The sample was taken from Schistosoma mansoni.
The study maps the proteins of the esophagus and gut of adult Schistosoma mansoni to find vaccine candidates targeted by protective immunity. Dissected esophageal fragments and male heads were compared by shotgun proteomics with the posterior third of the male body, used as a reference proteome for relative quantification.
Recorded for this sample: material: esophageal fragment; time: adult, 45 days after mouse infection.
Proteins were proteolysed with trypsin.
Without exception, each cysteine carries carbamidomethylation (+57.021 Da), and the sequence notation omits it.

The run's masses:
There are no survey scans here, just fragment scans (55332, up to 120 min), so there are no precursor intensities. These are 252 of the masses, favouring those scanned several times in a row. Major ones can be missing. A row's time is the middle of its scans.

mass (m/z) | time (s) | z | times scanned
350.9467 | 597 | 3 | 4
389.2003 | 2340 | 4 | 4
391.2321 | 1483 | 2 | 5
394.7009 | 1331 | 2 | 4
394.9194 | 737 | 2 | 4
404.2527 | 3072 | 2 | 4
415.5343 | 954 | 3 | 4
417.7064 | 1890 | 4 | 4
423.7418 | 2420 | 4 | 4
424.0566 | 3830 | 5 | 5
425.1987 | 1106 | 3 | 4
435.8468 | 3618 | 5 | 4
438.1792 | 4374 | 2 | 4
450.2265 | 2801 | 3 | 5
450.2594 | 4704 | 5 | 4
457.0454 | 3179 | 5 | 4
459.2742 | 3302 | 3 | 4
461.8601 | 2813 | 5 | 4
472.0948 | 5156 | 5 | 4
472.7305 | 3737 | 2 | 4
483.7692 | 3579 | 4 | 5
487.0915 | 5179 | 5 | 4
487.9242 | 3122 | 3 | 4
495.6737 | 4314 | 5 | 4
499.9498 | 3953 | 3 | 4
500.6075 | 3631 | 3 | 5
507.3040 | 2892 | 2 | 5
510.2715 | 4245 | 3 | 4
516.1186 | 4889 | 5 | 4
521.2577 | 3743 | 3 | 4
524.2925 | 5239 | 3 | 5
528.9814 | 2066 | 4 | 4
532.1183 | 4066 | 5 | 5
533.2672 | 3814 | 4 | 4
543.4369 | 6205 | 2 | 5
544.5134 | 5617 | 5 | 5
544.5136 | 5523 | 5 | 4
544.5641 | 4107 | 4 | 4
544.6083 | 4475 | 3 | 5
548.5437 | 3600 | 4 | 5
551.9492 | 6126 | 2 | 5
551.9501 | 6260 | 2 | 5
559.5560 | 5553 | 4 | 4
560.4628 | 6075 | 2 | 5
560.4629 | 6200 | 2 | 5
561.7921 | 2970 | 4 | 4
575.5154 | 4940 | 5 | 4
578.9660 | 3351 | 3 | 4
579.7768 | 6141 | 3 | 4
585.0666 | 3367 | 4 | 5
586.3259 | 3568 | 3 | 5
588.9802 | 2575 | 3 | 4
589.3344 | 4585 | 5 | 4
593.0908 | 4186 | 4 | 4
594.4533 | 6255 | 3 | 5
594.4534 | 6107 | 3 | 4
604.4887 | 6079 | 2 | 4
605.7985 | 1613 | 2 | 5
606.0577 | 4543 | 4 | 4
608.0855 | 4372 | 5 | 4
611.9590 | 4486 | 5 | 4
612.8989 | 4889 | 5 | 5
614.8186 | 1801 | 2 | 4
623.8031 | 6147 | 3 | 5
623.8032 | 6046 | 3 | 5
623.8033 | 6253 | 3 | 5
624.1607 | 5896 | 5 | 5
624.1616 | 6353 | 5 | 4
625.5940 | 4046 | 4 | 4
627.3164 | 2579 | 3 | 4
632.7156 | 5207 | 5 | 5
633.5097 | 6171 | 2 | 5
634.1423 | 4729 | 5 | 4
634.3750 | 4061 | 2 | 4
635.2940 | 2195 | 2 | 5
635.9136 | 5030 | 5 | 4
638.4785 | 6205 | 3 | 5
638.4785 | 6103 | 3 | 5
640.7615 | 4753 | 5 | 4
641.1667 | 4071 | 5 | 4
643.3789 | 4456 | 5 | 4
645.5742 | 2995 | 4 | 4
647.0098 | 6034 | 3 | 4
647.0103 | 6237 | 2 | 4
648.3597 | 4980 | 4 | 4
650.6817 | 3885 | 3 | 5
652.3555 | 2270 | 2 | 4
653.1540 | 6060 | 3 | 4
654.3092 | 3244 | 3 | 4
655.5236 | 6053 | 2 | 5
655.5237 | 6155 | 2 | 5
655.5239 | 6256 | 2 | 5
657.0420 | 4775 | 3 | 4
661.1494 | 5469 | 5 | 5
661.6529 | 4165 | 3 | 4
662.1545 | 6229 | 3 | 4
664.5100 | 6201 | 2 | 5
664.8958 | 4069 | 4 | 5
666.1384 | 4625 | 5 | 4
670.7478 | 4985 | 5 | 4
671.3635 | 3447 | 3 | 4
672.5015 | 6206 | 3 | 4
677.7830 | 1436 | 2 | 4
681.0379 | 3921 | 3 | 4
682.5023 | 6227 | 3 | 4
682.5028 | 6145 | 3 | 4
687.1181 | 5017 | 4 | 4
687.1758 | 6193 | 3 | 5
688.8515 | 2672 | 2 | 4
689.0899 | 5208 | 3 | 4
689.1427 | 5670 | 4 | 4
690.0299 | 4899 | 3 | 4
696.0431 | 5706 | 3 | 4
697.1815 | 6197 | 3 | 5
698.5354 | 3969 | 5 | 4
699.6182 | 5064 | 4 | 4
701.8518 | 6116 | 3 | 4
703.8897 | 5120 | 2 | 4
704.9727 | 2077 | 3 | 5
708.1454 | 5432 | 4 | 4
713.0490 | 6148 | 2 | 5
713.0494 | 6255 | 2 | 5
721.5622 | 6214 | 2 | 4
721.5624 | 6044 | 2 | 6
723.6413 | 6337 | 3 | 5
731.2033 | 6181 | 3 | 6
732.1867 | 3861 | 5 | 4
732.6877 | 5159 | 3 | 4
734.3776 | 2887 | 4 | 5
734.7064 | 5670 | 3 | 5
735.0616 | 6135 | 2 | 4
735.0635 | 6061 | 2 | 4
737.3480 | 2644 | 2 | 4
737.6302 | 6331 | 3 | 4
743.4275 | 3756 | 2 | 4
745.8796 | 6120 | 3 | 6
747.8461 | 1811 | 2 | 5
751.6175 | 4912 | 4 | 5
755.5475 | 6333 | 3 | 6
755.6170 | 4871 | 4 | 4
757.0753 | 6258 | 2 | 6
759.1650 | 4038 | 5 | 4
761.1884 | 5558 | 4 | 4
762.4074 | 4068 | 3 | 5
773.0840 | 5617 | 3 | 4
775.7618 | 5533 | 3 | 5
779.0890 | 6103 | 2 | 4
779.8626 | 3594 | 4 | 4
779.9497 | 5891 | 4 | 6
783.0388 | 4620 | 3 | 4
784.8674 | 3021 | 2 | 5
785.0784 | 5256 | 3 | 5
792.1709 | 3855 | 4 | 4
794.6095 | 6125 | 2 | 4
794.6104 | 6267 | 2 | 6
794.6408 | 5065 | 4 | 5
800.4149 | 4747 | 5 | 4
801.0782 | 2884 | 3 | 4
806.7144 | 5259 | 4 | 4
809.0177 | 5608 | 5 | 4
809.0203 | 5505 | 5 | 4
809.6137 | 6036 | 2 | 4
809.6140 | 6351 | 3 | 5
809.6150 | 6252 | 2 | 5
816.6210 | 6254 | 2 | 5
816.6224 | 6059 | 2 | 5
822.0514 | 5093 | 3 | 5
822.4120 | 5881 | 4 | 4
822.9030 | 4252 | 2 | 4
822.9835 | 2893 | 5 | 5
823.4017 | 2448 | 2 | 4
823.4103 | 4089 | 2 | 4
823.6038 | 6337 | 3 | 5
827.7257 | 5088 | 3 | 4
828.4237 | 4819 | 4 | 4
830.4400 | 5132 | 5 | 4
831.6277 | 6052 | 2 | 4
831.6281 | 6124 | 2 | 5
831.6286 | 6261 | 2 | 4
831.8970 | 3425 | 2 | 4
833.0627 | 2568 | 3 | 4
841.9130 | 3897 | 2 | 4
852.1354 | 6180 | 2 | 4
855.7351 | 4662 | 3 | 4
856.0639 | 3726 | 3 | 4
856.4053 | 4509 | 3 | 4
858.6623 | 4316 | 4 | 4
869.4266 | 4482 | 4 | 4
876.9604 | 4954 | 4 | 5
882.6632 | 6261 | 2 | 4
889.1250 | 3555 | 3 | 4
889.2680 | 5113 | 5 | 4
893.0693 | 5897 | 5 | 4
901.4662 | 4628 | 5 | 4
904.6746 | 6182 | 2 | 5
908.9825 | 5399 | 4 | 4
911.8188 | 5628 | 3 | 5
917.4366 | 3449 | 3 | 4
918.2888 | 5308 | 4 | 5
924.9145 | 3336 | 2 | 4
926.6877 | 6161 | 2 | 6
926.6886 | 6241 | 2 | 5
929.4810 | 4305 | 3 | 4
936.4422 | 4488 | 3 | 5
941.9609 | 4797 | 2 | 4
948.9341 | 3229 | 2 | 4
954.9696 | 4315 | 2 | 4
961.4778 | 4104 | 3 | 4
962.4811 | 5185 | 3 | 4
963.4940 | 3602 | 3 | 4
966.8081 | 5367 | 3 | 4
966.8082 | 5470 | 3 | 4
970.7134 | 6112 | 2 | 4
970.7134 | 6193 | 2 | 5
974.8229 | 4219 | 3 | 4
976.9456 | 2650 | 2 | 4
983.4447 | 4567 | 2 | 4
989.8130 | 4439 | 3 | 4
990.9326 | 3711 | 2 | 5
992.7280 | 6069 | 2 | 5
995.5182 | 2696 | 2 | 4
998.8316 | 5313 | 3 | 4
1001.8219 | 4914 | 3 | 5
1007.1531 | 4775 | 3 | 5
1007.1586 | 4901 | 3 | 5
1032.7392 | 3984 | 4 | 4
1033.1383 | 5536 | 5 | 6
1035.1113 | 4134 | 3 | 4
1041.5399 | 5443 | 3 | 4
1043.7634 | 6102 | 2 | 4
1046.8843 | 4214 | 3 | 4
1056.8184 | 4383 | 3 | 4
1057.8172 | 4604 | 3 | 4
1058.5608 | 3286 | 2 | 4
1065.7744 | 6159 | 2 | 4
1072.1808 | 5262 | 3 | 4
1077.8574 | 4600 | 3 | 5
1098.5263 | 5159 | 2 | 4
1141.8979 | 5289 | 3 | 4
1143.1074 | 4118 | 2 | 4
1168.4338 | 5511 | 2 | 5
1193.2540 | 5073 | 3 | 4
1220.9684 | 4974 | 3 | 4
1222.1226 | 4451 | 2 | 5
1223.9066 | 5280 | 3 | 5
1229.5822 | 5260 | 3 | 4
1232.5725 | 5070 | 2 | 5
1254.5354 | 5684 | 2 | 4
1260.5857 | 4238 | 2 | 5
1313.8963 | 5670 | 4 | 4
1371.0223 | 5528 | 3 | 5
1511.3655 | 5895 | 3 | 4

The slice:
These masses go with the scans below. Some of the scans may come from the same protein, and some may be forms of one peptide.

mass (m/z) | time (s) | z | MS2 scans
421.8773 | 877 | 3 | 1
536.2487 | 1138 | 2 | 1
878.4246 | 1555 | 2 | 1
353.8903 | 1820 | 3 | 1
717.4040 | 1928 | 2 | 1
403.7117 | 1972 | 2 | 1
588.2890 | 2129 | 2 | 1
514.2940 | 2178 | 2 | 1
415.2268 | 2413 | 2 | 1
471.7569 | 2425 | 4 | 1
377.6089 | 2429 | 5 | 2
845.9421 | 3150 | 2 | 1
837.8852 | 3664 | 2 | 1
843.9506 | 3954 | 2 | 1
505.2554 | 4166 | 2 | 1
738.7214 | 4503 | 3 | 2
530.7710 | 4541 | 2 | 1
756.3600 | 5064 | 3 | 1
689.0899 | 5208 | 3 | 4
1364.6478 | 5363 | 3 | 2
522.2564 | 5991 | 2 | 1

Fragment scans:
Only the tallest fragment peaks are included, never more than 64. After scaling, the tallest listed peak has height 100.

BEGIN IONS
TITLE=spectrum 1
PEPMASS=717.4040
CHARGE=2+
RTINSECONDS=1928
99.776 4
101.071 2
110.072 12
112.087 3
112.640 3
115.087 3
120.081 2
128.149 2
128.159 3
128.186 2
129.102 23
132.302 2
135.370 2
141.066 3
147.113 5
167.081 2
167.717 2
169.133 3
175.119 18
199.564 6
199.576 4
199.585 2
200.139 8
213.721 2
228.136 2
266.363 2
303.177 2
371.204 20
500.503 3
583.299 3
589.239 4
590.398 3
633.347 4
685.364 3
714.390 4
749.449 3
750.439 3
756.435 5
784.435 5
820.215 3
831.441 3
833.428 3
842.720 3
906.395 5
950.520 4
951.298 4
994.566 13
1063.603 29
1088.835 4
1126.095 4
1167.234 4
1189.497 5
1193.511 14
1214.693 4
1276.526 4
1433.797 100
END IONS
Interpretation: RVDISNVPLHGAR [near certain]
Source protein: Putative sj-Ts1 (G4VLL6)
Ions assigned:
1433.797 → precursor
1063.603 → y10
371.204 → b3
175.119 → y1
994.566 → b9
110.072 → imm H
784.435 → b7
756.435 → a7
950.520 → y9
633.347 → y6-NH3
685.364 → b6
749.449 → y7
112.087 → imm R-NH3
303.177 → y3

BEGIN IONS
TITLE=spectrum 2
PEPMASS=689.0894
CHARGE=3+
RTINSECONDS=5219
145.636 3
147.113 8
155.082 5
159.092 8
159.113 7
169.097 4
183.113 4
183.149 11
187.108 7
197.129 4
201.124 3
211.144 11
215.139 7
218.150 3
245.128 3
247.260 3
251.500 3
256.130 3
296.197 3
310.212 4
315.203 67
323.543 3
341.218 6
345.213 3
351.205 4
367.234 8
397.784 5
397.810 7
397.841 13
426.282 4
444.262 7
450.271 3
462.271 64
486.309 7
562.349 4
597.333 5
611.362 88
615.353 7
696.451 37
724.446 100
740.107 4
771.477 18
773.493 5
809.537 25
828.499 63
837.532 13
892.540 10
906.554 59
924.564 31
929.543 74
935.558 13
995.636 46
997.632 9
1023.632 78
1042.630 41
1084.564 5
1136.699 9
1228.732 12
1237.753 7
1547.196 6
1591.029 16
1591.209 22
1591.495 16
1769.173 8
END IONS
Interpretation: RVGLGQLISVITGPLVFPAK [near certain]
Source protein: HSac2 domain-containing protein (G4VTM0)
Ions assigned:
724.446 → b7
611.362 → b6
1023.632 → b10
929.543 → y9
315.203 → y3
462.271 → y4
828.499 → y8
906.554 → b9-H2O
995.636 → a10
1042.630 → y10
696.451 → a7
924.564 → b9
809.537 → a8
771.477 → y7
837.532 → b8
1228.732 → y12
183.149 → int. PL-CO
211.144 → int. PL
147.113 → y1
367.234 → int. GPLV
444.262 → y4-H2O
1237.753 → b12
187.108 → int. SV
159.113 → int. SV-CO
215.139 → int. IT
155.082 → int. GP
310.212 → int. PLV
426.282 → b4
562.349 → y11-H2O²⁺
197.129 → int. IT-H2O
169.097 → int. PA
201.124 → y2-NH3
245.128 → int. FP
218.150 → y2
256.130 → int. TGP

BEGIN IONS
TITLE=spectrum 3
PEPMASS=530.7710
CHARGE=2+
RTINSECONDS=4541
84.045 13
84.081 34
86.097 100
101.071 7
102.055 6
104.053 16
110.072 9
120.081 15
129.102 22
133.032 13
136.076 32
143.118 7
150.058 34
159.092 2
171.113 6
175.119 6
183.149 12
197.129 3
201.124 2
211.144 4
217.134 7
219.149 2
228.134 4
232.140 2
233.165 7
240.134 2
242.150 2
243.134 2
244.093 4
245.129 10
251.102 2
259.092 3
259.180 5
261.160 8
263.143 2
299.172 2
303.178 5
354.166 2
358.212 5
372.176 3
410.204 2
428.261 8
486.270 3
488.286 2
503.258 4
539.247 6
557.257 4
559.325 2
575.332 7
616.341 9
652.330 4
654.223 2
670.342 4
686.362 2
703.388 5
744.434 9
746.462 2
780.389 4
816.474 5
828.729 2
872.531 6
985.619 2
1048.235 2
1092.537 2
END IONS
Interpretation: QGLEELAGLM [near certain]
Source protein: Putative sj-Ts1 (G4VLL6)
Ions assigned:
86.097 → imm L/I
150.058 → y1
104.053 → imm M
84.045 → imm E-H2O
101.071 → a1
539.247 → b5-H2O
102.055 → imm E
557.257 → b5
652.330 → b6-H2O
670.342 → b6
780.389 → b8-H2O
372.176 → int. LEE
410.204 → b4-H2O
263.143 → y2
299.172 → b3
354.166 → int. LEE-H2O
242.150 → int. LAG

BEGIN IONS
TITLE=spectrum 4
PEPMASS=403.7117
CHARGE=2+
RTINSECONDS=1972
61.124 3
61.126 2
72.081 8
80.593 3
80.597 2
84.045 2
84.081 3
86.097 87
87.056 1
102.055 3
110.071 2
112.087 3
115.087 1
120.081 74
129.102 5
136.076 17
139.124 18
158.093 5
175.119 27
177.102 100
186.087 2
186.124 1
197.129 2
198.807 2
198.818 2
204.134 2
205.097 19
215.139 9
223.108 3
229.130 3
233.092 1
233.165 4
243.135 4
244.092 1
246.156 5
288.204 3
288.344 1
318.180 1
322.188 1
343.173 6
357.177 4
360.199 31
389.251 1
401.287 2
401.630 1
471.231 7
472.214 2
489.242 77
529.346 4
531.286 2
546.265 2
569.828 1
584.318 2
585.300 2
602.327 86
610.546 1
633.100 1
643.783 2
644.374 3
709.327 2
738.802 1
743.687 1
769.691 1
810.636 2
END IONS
Interpretation: GFLENAR [likely]; alternatively FGINNNK [long shot]
Source protein: SPRY domain containing protein (A0A3Q0KUE6), if the peptide is right
Ions assigned, assuming the first:
177.102 → a2
86.097 → imm L/I
602.327 → y5
489.242 → y4
120.081 → imm F
360.199 → y3
175.119 → y1
205.097 → b2
215.139 → int. LE-CO
471.231 → y4-H2O
343.173 → y3-NH3
246.156 → y2
158.093 → y1-NH3
357.177 → int. LEN
243.135 → int. LE
112.087 → imm R-NH3
102.055 → imm E
229.130 → y2-NH3
585.300 → y5-NH3
84.045 → imm E-H2O
584.318 → y5-H2O
186.087 → int. NA
472.214 → y4-NH3
318.180 → b3
87.056 → imm N
244.092 → int. EN

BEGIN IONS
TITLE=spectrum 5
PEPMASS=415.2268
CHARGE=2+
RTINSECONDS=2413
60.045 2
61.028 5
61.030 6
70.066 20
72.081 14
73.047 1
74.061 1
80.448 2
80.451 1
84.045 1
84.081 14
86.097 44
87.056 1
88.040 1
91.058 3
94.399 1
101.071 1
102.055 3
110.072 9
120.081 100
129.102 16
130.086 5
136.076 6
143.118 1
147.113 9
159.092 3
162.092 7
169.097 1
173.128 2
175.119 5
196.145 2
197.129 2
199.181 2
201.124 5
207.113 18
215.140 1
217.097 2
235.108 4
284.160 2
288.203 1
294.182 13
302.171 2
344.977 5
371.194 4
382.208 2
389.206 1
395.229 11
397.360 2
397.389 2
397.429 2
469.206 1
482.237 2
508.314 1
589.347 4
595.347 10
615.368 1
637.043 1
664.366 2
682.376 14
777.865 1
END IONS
Interpretation: FSSITFK [near certain]
Source protein: Alpha-1,3/1,6-mannosyltransferase ALG2 (G4VG79)
Ions assigned:
120.081 → imm F
86.097 → imm L/I
207.113 → a2
129.102 → y1-H2O
84.081 → imm K-NH3
682.376 → y6
294.182 → y2
395.229 → y3
595.347 → y5
147.113 → y1
201.124 → int. SI
130.086 → y1-NH3
235.108 → b2
284.160 → int. SIT-H2O
664.366 → y6-H2O
173.128 → int. SI-CO
60.045 → imm S
197.129 → int. IT-H2O
217.097 → b2-H2O
302.171 → int. SIT
74.061 → imm T
215.140 → int. IT
389.206 → int. SSIT
508.314 → y4

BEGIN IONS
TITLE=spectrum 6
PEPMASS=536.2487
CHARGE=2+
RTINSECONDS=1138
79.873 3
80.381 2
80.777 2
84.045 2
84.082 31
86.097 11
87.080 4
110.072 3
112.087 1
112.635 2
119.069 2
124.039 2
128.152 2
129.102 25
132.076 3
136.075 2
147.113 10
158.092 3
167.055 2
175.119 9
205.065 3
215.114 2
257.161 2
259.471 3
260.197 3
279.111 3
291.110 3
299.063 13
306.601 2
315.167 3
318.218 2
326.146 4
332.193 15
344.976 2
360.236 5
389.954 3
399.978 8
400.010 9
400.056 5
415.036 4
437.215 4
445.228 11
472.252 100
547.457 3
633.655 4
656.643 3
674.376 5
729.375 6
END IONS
Interpretation: none found

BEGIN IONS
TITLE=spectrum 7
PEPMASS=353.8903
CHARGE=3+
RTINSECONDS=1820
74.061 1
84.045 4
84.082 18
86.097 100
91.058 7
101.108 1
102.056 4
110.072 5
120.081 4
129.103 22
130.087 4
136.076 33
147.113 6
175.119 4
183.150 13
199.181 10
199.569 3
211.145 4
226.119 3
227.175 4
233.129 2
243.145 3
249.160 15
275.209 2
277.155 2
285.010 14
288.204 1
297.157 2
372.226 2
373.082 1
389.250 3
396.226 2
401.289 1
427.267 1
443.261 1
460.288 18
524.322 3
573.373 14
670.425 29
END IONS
Interpretation: ILYPIANKK [near certain]
Source protein: Alpha-1,3/1,6-mannosyltransferase ALG2 (G4VG79)
Ions assigned:
86.097 → imm L/I
136.076 → imm Y
670.425 → y6
129.103 → y1-H2O
460.288 → y4
84.082 → imm K-NH3
249.160 → int. LY-CO
573.373 → y5
183.150 → int. PI-CO
199.181 → a2
147.113 → y1
227.175 → b2
130.087 → y1-NH3
211.145 → int. PI
389.250 → y3
243.145 → int. NK
524.322 → int. PIANK
275.209 → y2
396.226 → int. PIAN
372.226 → b3-H2O
277.155 → int. LY
74.061 → y1²⁺
101.108 → imm K
443.261 → y4-NH3
427.267 → int. IANK

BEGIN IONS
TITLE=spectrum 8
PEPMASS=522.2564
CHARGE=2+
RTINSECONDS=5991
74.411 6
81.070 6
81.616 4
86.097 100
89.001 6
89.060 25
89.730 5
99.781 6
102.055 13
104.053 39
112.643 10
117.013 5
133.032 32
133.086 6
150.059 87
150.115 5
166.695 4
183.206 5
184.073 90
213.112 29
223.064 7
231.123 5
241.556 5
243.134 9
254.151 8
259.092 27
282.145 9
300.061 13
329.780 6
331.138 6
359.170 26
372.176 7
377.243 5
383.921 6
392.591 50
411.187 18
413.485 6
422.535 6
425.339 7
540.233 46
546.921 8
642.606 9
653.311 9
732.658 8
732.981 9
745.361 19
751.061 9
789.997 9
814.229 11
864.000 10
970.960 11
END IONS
Relative to scan 3, the neutral mass is about 17.03 Da lighter. Shared peaks include scan 3's y1. Shifted by that mass: that scan's b3 to 282.145, b5 to 540.233, b6 to 653.311.
Interpretation: [-17.0265]-QGLEELAGLM [near certain]
Source protein: Putative sj-Ts1 (G4VLL6)
Ions assigned:
86.097 → imm L/I
150.059 → y1
540.233 → b5
104.053 → imm M
411.187 → b4
102.055 → imm E
282.145 → b3
653.311 → b6
254.151 → a3
372.176 → int. LEE

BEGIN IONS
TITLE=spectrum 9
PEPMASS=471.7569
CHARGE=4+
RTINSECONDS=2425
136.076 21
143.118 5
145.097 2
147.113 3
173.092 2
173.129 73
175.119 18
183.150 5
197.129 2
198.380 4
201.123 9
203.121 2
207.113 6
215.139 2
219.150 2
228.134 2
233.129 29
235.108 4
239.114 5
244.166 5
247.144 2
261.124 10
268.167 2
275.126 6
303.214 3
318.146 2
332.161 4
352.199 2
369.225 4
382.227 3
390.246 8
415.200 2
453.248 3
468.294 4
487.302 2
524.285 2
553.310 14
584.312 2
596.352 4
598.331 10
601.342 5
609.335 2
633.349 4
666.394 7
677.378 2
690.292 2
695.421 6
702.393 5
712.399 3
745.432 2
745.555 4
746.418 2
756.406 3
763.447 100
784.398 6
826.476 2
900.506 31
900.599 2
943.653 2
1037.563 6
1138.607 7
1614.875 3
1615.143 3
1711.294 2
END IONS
Interpretation: SLPYATLTHHPLYSKR [near certain]
Source protein: HSac2 domain-containing protein (G4VTM0)
Ions assigned:
763.447 → y6
173.129 → a2
900.506 → y7
233.129 → int. PY-CO
136.076 → imm Y
175.119 → y1
553.310 → y4
261.124 → int. PY
201.123 → b2
390.246 → y3
1138.607 → y9
666.394 → y5
207.113 → int. YA-CO
1037.563 → y8
275.126 → int. HH
239.114 → int. TH
235.108 → int. YA
332.161 → int. PYA
303.214 → y2
382.227 → y6²⁺
712.399 → y12²⁺
453.248 → int. TLTH
145.097 → int. AT-CO
197.129 → int. TL-H2O
215.139 → int. TL
352.199 → int. LTH
173.092 → int. AT
745.432 → y6-H2O

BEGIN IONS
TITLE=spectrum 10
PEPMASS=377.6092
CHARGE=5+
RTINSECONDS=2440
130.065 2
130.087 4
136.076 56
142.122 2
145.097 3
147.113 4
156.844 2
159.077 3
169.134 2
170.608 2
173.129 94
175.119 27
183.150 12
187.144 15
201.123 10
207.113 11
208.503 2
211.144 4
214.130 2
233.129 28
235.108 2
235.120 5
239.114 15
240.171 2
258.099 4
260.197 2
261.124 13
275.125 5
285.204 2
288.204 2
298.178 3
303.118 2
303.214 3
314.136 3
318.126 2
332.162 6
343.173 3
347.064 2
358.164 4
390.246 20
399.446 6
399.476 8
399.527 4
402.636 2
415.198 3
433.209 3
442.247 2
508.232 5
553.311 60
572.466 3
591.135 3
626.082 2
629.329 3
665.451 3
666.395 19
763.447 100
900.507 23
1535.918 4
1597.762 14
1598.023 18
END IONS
The same neutral mass as scan 9, at another charge and at about the same time. Shared peaks include scan 9's b2, y1, y2, y3, y4, y5, y6 and y7.
Interpretation: SLPYATLTHHPLYSKR [near certain]
Source protein: HSac2 domain-containing protein (G4VTM0)
Ions assigned:
763.447 → y6
173.129 → a2
553.311 → y4
136.076 → imm Y
233.129 → int. PY-CO
175.119 → y1
900.507 → y7
390.246 → y3
666.395 → y5
239.114 → int. TH
261.124 → int. PY
183.150 → int. LP-CO
207.113 → int. YA-CO
201.123 → b2
332.162 → int. PYA
275.125 → int. HH
235.120 → int. HP
211.144 → int. LP
298.178 → b3
433.209 → int. PYAT
303.214 → y2
442.247 → y7-NH3²⁺
285.204 → y2-H2O
235.108 → int. YA

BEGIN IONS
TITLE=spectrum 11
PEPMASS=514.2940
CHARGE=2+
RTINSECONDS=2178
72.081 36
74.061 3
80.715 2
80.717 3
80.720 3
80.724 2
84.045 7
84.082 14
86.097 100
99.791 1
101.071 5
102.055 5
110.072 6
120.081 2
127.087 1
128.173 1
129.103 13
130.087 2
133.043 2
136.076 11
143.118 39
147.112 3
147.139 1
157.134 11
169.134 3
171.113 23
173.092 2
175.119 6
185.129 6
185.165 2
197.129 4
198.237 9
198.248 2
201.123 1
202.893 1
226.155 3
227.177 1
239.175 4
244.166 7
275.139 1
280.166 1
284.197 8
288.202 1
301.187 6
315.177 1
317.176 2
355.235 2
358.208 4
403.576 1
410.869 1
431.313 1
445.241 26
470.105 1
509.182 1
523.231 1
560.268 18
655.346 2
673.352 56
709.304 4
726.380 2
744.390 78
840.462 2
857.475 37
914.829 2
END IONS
Interpretation: AVIALDSGGPK [near certain]
Source protein: Alpha-1,3/1,6-mannosyltransferase ALG2 (G4VG79)
Ions assigned:
86.097 → imm L/I
744.390 → y8
673.352 → y7
143.118 → a2
857.475 → y9
72.081 → imm V
445.241 → y5
171.113 → b2
560.268 → y6
84.082 → imm K-NH3
129.103 → y1-H2O
157.134 → int. IA-CO
284.197 → b3
244.166 → y2
301.187 → y3
185.129 → int. IA
358.208 → y4
226.155 → y2-H2O
147.112 → y1
726.380 → y8-H2O
130.087 → y1-NH3
655.346 → y7-H2O
355.235 → b4

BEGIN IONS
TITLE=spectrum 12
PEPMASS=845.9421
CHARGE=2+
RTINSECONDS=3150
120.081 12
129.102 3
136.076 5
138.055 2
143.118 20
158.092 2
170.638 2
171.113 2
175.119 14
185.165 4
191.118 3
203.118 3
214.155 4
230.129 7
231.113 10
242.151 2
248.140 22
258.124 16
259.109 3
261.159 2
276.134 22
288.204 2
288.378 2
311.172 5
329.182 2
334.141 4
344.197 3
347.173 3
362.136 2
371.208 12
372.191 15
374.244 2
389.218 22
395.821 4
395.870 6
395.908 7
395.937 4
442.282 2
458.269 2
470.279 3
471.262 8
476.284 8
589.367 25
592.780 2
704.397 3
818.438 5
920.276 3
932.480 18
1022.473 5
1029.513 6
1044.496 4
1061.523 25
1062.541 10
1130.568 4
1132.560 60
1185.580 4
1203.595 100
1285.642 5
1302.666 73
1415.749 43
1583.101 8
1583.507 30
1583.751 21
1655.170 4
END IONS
Interpretation: QFIVAAENNDLSTIR [near certain]
Source protein: Putative fetal globin-inducing factor (G4VK61)
Ions assigned:
1203.595 → y11
1302.666 → y12
1132.560 → y10
1415.749 → y13
1061.523 → y9
589.367 → y5
276.134 → b2
248.140 → a2
389.218 → b3
143.118 → int. VA-CO
932.480 → y8
258.124 → b2-H2O
372.191 → b3-NH3
175.119 → y1
371.208 → b3-H2O
120.081 → imm F
471.262 → b4-NH3
476.284 → y4
1285.642 → y12-NH3
818.438 → y7
1185.580 → y11-H2O
1044.496 → y9-NH3
704.397 → y6
259.109 → b2-NH3
470.279 → b4-H2O
171.113 → int. VA
242.151 → int. VAA
261.159 → int. FI
458.269 → y4-H2O
288.204 → y2
158.092 → y1-NH3

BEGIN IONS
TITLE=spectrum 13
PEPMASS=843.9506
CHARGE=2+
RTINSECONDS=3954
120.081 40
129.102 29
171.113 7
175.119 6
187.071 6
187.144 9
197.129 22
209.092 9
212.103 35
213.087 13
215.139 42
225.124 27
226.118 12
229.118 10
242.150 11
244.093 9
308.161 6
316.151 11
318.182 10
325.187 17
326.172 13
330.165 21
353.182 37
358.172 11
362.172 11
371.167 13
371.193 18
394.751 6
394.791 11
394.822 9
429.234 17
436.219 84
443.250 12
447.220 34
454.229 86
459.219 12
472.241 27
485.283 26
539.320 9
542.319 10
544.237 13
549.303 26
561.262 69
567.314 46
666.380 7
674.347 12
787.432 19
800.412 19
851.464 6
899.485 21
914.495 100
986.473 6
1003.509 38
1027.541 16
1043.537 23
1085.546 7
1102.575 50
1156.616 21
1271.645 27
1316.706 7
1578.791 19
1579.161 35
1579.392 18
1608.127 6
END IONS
Interpretation: ELQTIVTDLINKDQG [near certain]
Source protein: Alpha-1,3/1,6-mannosyltransferase ALG2 (G4VG79)
Ions assigned:
454.229 → b4-H2O
561.262 → y5
1102.575 → y10
567.314 → b5-H2O
215.139 → a2
1003.509 → y9
353.182 → b3-H2O
447.220 → y4
472.241 → b4
225.124 → b2-H2O
330.165 → int. TDL
787.432 → y7
371.193 → b3
429.234 → int. IVTD
544.237 → y5-NH3
674.347 → y6
443.250 → int. TDLI
316.151 → int. VTD
358.172 → int. NKD
1316.706 → y12
666.380 → b6-H2O
1085.546 → y10-NH3
986.473 → y9-NH3
187.071 → y2-NH3

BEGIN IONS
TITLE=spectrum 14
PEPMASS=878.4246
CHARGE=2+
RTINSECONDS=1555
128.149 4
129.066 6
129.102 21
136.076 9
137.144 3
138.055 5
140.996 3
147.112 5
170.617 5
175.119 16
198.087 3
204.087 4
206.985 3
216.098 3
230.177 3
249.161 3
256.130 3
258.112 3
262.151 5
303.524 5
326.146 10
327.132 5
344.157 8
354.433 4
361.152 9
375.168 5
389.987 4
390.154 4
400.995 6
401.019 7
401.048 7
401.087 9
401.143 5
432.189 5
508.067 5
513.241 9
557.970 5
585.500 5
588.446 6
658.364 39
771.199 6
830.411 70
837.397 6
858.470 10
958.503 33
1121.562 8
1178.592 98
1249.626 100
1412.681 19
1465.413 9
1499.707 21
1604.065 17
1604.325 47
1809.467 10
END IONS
Interpretation: GAQSYAGYKGDQNIQR [near certain]
Source protein: Putative sj-Ts1 (G4VLL6)
Ions assigned:
1249.626 → y11
1178.592 → y10
830.411 → y7
658.364 → y5
958.503 → y8
1499.707 → y13
1412.681 → y12
175.119 → y1
326.146 → b4-H2O
136.076 → imm Y
1121.562 → y9
344.157 → b4
129.066 → b2
327.132 → b4-NH3
216.098 → int. QS
198.087 → int. QS-H2O

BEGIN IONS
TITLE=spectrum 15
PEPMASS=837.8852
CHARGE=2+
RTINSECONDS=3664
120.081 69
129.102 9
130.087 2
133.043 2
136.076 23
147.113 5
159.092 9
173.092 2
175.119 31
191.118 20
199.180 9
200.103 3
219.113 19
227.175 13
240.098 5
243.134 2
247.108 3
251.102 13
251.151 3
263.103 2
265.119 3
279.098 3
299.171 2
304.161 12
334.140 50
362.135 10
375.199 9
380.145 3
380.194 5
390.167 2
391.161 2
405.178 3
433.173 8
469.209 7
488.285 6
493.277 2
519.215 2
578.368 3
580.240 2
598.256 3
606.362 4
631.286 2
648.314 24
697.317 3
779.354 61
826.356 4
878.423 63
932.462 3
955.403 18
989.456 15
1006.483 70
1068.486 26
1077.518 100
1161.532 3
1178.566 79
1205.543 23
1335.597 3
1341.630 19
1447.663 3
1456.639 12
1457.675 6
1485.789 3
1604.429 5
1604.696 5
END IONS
Interpretation: FADYTAQVMCLAER [near certain]
Source protein: Tar DNA-binding protein, putative (A0A3Q0KFT4)
Ions assigned:
1077.518 → y9
1178.566 → y10
1006.483 → y8
120.081 → imm F
878.423 → y7
779.354 → y6
334.140 → b3
175.119 → y1
648.314 → y5
136.076 → imm Y
191.118 → a2
1341.630 → y11
219.113 → b2
989.456 → y8-NH3
251.102 → int. DY-CO
304.161 → y2
362.135 → int. DYT-H2O
375.199 → y3
488.285 → y4
598.256 → b5
279.098 → int. DY
1161.532 → y10-NH3
247.108 → int. YT-H2O
380.145 → int. DYT
265.119 → int. YT
200.103 → int. AQ
133.043 → imm C(cam)
580.240 → b5-H2O
173.092 → int. TA
631.286 → y5-NH3
299.171 → int. AQV

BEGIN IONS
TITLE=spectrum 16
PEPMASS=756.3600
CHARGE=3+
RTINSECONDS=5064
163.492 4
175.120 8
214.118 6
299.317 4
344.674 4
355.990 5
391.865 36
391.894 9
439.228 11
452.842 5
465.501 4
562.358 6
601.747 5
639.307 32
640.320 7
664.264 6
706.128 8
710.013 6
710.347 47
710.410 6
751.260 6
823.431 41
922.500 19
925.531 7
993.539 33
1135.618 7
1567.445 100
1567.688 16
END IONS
Interpretation: N[+0.9840]GSMGGMNPAAAAAAAVLAAEYTR with an M+1 precursor [likely]; alternatively NGSMGGMN[+0.9840]PAAAAAAAVLAAEYTR with an M+1 precursor [long shot]
Source protein: Tar DNA-binding protein, putative (A0A3Q0KFT4)
Ions assigned, assuming the first:
710.347 → y6
823.431 → y7
993.539 → y9
639.307 → y5
922.500 → y8
439.228 → y3
175.120 → y1
1135.618 → y11
214.118 → int. AAA

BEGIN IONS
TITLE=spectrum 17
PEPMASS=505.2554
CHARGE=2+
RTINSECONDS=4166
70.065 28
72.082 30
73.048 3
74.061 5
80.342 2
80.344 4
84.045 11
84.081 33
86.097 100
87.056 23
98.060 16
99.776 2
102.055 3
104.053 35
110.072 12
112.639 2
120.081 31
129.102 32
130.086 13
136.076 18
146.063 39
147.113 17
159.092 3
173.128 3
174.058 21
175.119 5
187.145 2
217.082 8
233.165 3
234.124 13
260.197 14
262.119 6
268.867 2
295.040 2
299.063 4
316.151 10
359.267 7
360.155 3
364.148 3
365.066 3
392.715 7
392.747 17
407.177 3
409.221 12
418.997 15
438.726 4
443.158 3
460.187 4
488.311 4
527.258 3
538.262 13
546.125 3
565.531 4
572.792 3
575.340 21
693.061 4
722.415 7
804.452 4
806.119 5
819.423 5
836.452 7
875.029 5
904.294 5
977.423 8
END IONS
Interpretation: [+42.0106]-MNFSEVLK [near certain]
Source protein: HSac2 domain-containing protein (G4VTM0)
Ions assigned:
86.097 → imm L/I
146.063 → a1
104.053 → imm M
84.081 → imm K-NH3
129.102 → y1-H2O
120.081 → imm F
72.082 → imm V
87.056 → imm N
575.340 → y5
174.058 → b1
147.113 → y1
260.197 → y2
234.124 → int. NF-CO
130.086 → y1-NH3
84.045 → imm E-H2O
316.151 → int. SEV
217.082 → int. SE
359.267 → y3
836.452 → y7
722.415 → y6
262.119 → int. NF
819.423 → y7-NH3
488.311 → y4
102.055 → imm E
407.177 → a3
364.148 → int. FSE

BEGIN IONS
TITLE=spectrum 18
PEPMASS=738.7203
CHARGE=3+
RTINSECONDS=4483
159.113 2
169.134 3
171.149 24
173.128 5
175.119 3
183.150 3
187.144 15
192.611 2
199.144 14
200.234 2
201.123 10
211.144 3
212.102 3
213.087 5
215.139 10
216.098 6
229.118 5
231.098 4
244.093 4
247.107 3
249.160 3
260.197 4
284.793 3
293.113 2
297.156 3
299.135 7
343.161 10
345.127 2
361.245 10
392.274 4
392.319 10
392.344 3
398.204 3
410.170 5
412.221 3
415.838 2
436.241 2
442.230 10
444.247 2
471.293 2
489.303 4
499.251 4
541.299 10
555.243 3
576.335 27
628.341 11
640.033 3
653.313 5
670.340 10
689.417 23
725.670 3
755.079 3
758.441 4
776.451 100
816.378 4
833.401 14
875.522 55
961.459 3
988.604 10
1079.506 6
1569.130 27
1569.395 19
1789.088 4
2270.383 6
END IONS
Interpretation: VVENVEYYTELVSLSQTLK [near certain]
Source protein: Alpha-1,3/1,6-mannosyltransferase ALG2 (G4VG79)
Ions assigned:
776.451 → y7
875.522 → y8
576.335 → y5
171.149 → a2
689.417 → y6
187.144 → int. TL-CO
833.401 → b7
199.144 → b2
670.340 → b6
201.123 → int. SL
215.139 → int. TL
988.604 → y9
361.245 → y3
343.161 → int. VEN
541.299 → b5
442.230 → b4
1079.506 → b9-H2O
216.098 → int. SQ
213.087 → int. TE-H2O
229.118 → int. VE
653.313 → b6-NH3
173.128 → int. SL-CO
260.197 → y2
816.378 → b7-NH3
244.093 → int. EN
489.303 → y4
231.098 → int. TE
758.441 → y7-H2O
555.243 → int. VEYY
293.113 → int. EY
471.293 → y4-H2O

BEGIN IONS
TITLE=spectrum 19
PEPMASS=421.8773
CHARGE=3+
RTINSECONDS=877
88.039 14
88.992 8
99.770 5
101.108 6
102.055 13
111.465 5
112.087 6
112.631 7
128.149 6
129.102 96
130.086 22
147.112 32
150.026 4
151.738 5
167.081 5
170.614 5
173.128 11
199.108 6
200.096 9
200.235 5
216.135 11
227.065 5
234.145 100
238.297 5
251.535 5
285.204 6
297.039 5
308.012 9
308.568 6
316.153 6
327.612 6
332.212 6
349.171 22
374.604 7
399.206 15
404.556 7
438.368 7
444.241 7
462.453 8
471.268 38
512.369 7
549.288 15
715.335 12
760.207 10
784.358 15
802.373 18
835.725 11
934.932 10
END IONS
Interpretation: RKADEDSLDSK [near certain]
Source protein: Tar DNA-binding protein, putative (A0A3Q0KFT4)
Ions assigned:
234.145 → y2
129.102 → y1-H2O
471.268 → b4
147.112 → y1
130.086 → y1-NH3
349.171 → y3
802.373 → b7
784.358 → b7-H2O
549.288 → y5
88.039 → imm D
102.055 → imm E
715.335 → b6
216.135 → y2-H2O
444.241 → y4-H2O
285.204 → b2
316.153 → int. DSL
112.087 → imm R-NH3
101.108 → imm K

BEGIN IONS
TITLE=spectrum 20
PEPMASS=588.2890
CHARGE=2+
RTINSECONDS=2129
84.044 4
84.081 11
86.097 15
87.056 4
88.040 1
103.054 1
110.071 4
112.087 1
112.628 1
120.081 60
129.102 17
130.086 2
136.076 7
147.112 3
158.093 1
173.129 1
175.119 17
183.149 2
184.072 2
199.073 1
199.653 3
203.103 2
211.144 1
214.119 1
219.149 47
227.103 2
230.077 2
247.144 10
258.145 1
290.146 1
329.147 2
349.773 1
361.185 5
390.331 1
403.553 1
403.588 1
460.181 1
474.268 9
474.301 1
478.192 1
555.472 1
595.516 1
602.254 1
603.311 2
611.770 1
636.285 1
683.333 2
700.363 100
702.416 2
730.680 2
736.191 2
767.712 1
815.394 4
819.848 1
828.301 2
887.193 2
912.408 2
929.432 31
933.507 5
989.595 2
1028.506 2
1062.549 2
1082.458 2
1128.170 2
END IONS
Interpretation: FVNDPELADR [near certain]
Source protein: Alpha-1,3/1,6-mannosyltransferase ALG2 (G4VG79)
Ions assigned:
700.363 → y6
120.081 → imm F
219.149 → a2
929.432 → y8
175.119 → y1
86.097 → imm L/I
247.144 → b2
474.268 → y4
361.185 → b3
87.056 → imm N
84.044 → imm E-H2O
815.394 → b7
1028.506 → y9
603.311 → y5
683.333 → y6-NH3
227.103 → int. PE
912.408 → y8-NH3
230.077 → int. ND
329.147 → int. VND
88.040 → imm D
290.146 → y2
214.119 → int. VN
158.093 → y1-NH3
112.087 → imm R-NH3

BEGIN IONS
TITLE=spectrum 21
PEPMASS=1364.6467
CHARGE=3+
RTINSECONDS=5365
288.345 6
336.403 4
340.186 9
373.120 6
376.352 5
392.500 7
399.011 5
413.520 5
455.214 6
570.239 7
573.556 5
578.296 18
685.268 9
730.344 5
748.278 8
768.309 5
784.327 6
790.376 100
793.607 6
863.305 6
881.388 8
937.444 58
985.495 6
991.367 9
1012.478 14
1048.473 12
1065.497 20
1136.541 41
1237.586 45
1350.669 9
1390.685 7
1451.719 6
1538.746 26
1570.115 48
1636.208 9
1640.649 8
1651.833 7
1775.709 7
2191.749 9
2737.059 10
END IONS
Interpretation: ICETEDDQPIEVPLEDDDTLLLSTLTAQFPDCTGLK [very likely]
Source protein: Tar DNA-binding protein, putative (A0A3Q0KFT4)
Ions assigned:
790.376 → y7
937.444 → y8
1237.586 → y11
1136.541 → y10
1538.746 → y14
1065.497 → y9
578.296 → y5
1048.473 → y9-NH3
991.367 → b8
685.268 → int. PLEDDD
340.186 → int. PIE
1350.669 → y12
748.278 → b6
1651.833 → y15
570.239 → int. PLEDD
455.214 → int. PLED
1451.719 → y13
373.120 → int. PDC
863.305 → b7

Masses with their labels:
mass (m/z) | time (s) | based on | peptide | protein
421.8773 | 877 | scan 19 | RKADEDSLDSK | Tar DNA-binding protein, putative (A0A3Q0KFT4)
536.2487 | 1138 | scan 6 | unknown | -
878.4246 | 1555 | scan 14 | GAQSYAGYKGDQNIQR | Putative sj-Ts1 (G4VLL6)
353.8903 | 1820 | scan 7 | ILYPIANKK | Alpha-1,3/1,6-mannosyltransferase ALG2 (G4VG79)
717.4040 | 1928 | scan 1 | RVDISNVPLHGAR | Putative sj-Ts1 (G4VLL6)
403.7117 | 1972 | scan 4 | GFLENAR (uncertain) | SPRY domain containing protein (A0A3Q0KUE6), if the peptide is right
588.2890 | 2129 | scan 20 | FVNDPELADR | Alpha-1,3/1,6-mannosyltransferase ALG2 (G4VG79)
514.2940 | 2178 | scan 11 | AVIALDSGGPK | Alpha-1,3/1,6-mannosyltransferase ALG2 (G4VG79)
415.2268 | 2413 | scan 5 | FSSITFK | Alpha-1,3/1,6-mannosyltransferase ALG2 (G4VG79)
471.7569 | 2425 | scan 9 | SLPYATLTHHPLYSKR | HSac2 domain-containing protein (G4VTM0)
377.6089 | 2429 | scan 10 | SLPYATLTHHPLYSKR | HSac2 domain-containing protein (G4VTM0)
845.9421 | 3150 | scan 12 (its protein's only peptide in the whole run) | QFIVAAENNDLSTIR | Putative fetal globin-inducing factor (G4VK61) (rests on one peptide)
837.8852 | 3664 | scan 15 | FADYTAQVMCLAER | Tar DNA-binding protein, putative (A0A3Q0KFT4)
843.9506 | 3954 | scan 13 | ELQTIVTDLINKDQG | Alpha-1,3/1,6-mannosyltransferase ALG2 (G4VG79)
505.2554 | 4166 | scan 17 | [+42.0106]-MNFSEVLK | HSac2 domain-containing protein (G4VTM0)
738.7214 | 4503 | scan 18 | VVENVEYYTELVSLSQTLK | Alpha-1,3/1,6-mannosyltransferase ALG2 (G4VG79)
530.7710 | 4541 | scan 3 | QGLEELAGLM | Putative sj-Ts1 (G4VLL6)
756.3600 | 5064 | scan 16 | N[+0.9840]GSMGGMNPAAAAAAAVLAAEYTR with an M+1 precursor (uncertain) | Tar DNA-binding protein, putative (A0A3Q0KFT4)
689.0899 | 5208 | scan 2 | RVGLGQLISVITGPLVFPAK | HSac2 domain-containing protein (G4VTM0)
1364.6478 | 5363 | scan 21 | ICETEDDQPIEVPLEDDDTLLLSTLTAQFPDCTGLK | Tar DNA-binding protein, putative (A0A3Q0KFT4)
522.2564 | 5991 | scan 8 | [-17.0265]-QGLEELAGLM | Putative sj-Ts1 (G4VLL6)

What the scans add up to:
- Scans 1, 3, 8 and 14: 3 peptides of Putative sj-Ts1 (G4VLL6). These scans cover residues 30-45, 52-64 and 72-81 of its 81 residues.
- Scans 2, 9, 10 and 17: 3 peptides of HSac2 domain-containing protein (G4VTM0). These scans cover residues 1-8, 110-129 and 162-177 of its 255 residues.
- Scans 5, 7, 11, 13, 18 and 20: 6 peptides of Alpha-1,3/1,6-mannosyltransferase ALG2 (G4VG79). These scans cover residues 184-192, 282-300, 348-358, 389-398, 411-417 and 419-433 of its 433 residues.
- Scans 15, 16, 19 and 21: 4 peptides of Tar DNA-binding protein, putative (A0A3Q0KFT4). These scans cover residues 9-44, 86-96, 156-169 and 330-353 of its 446 residues.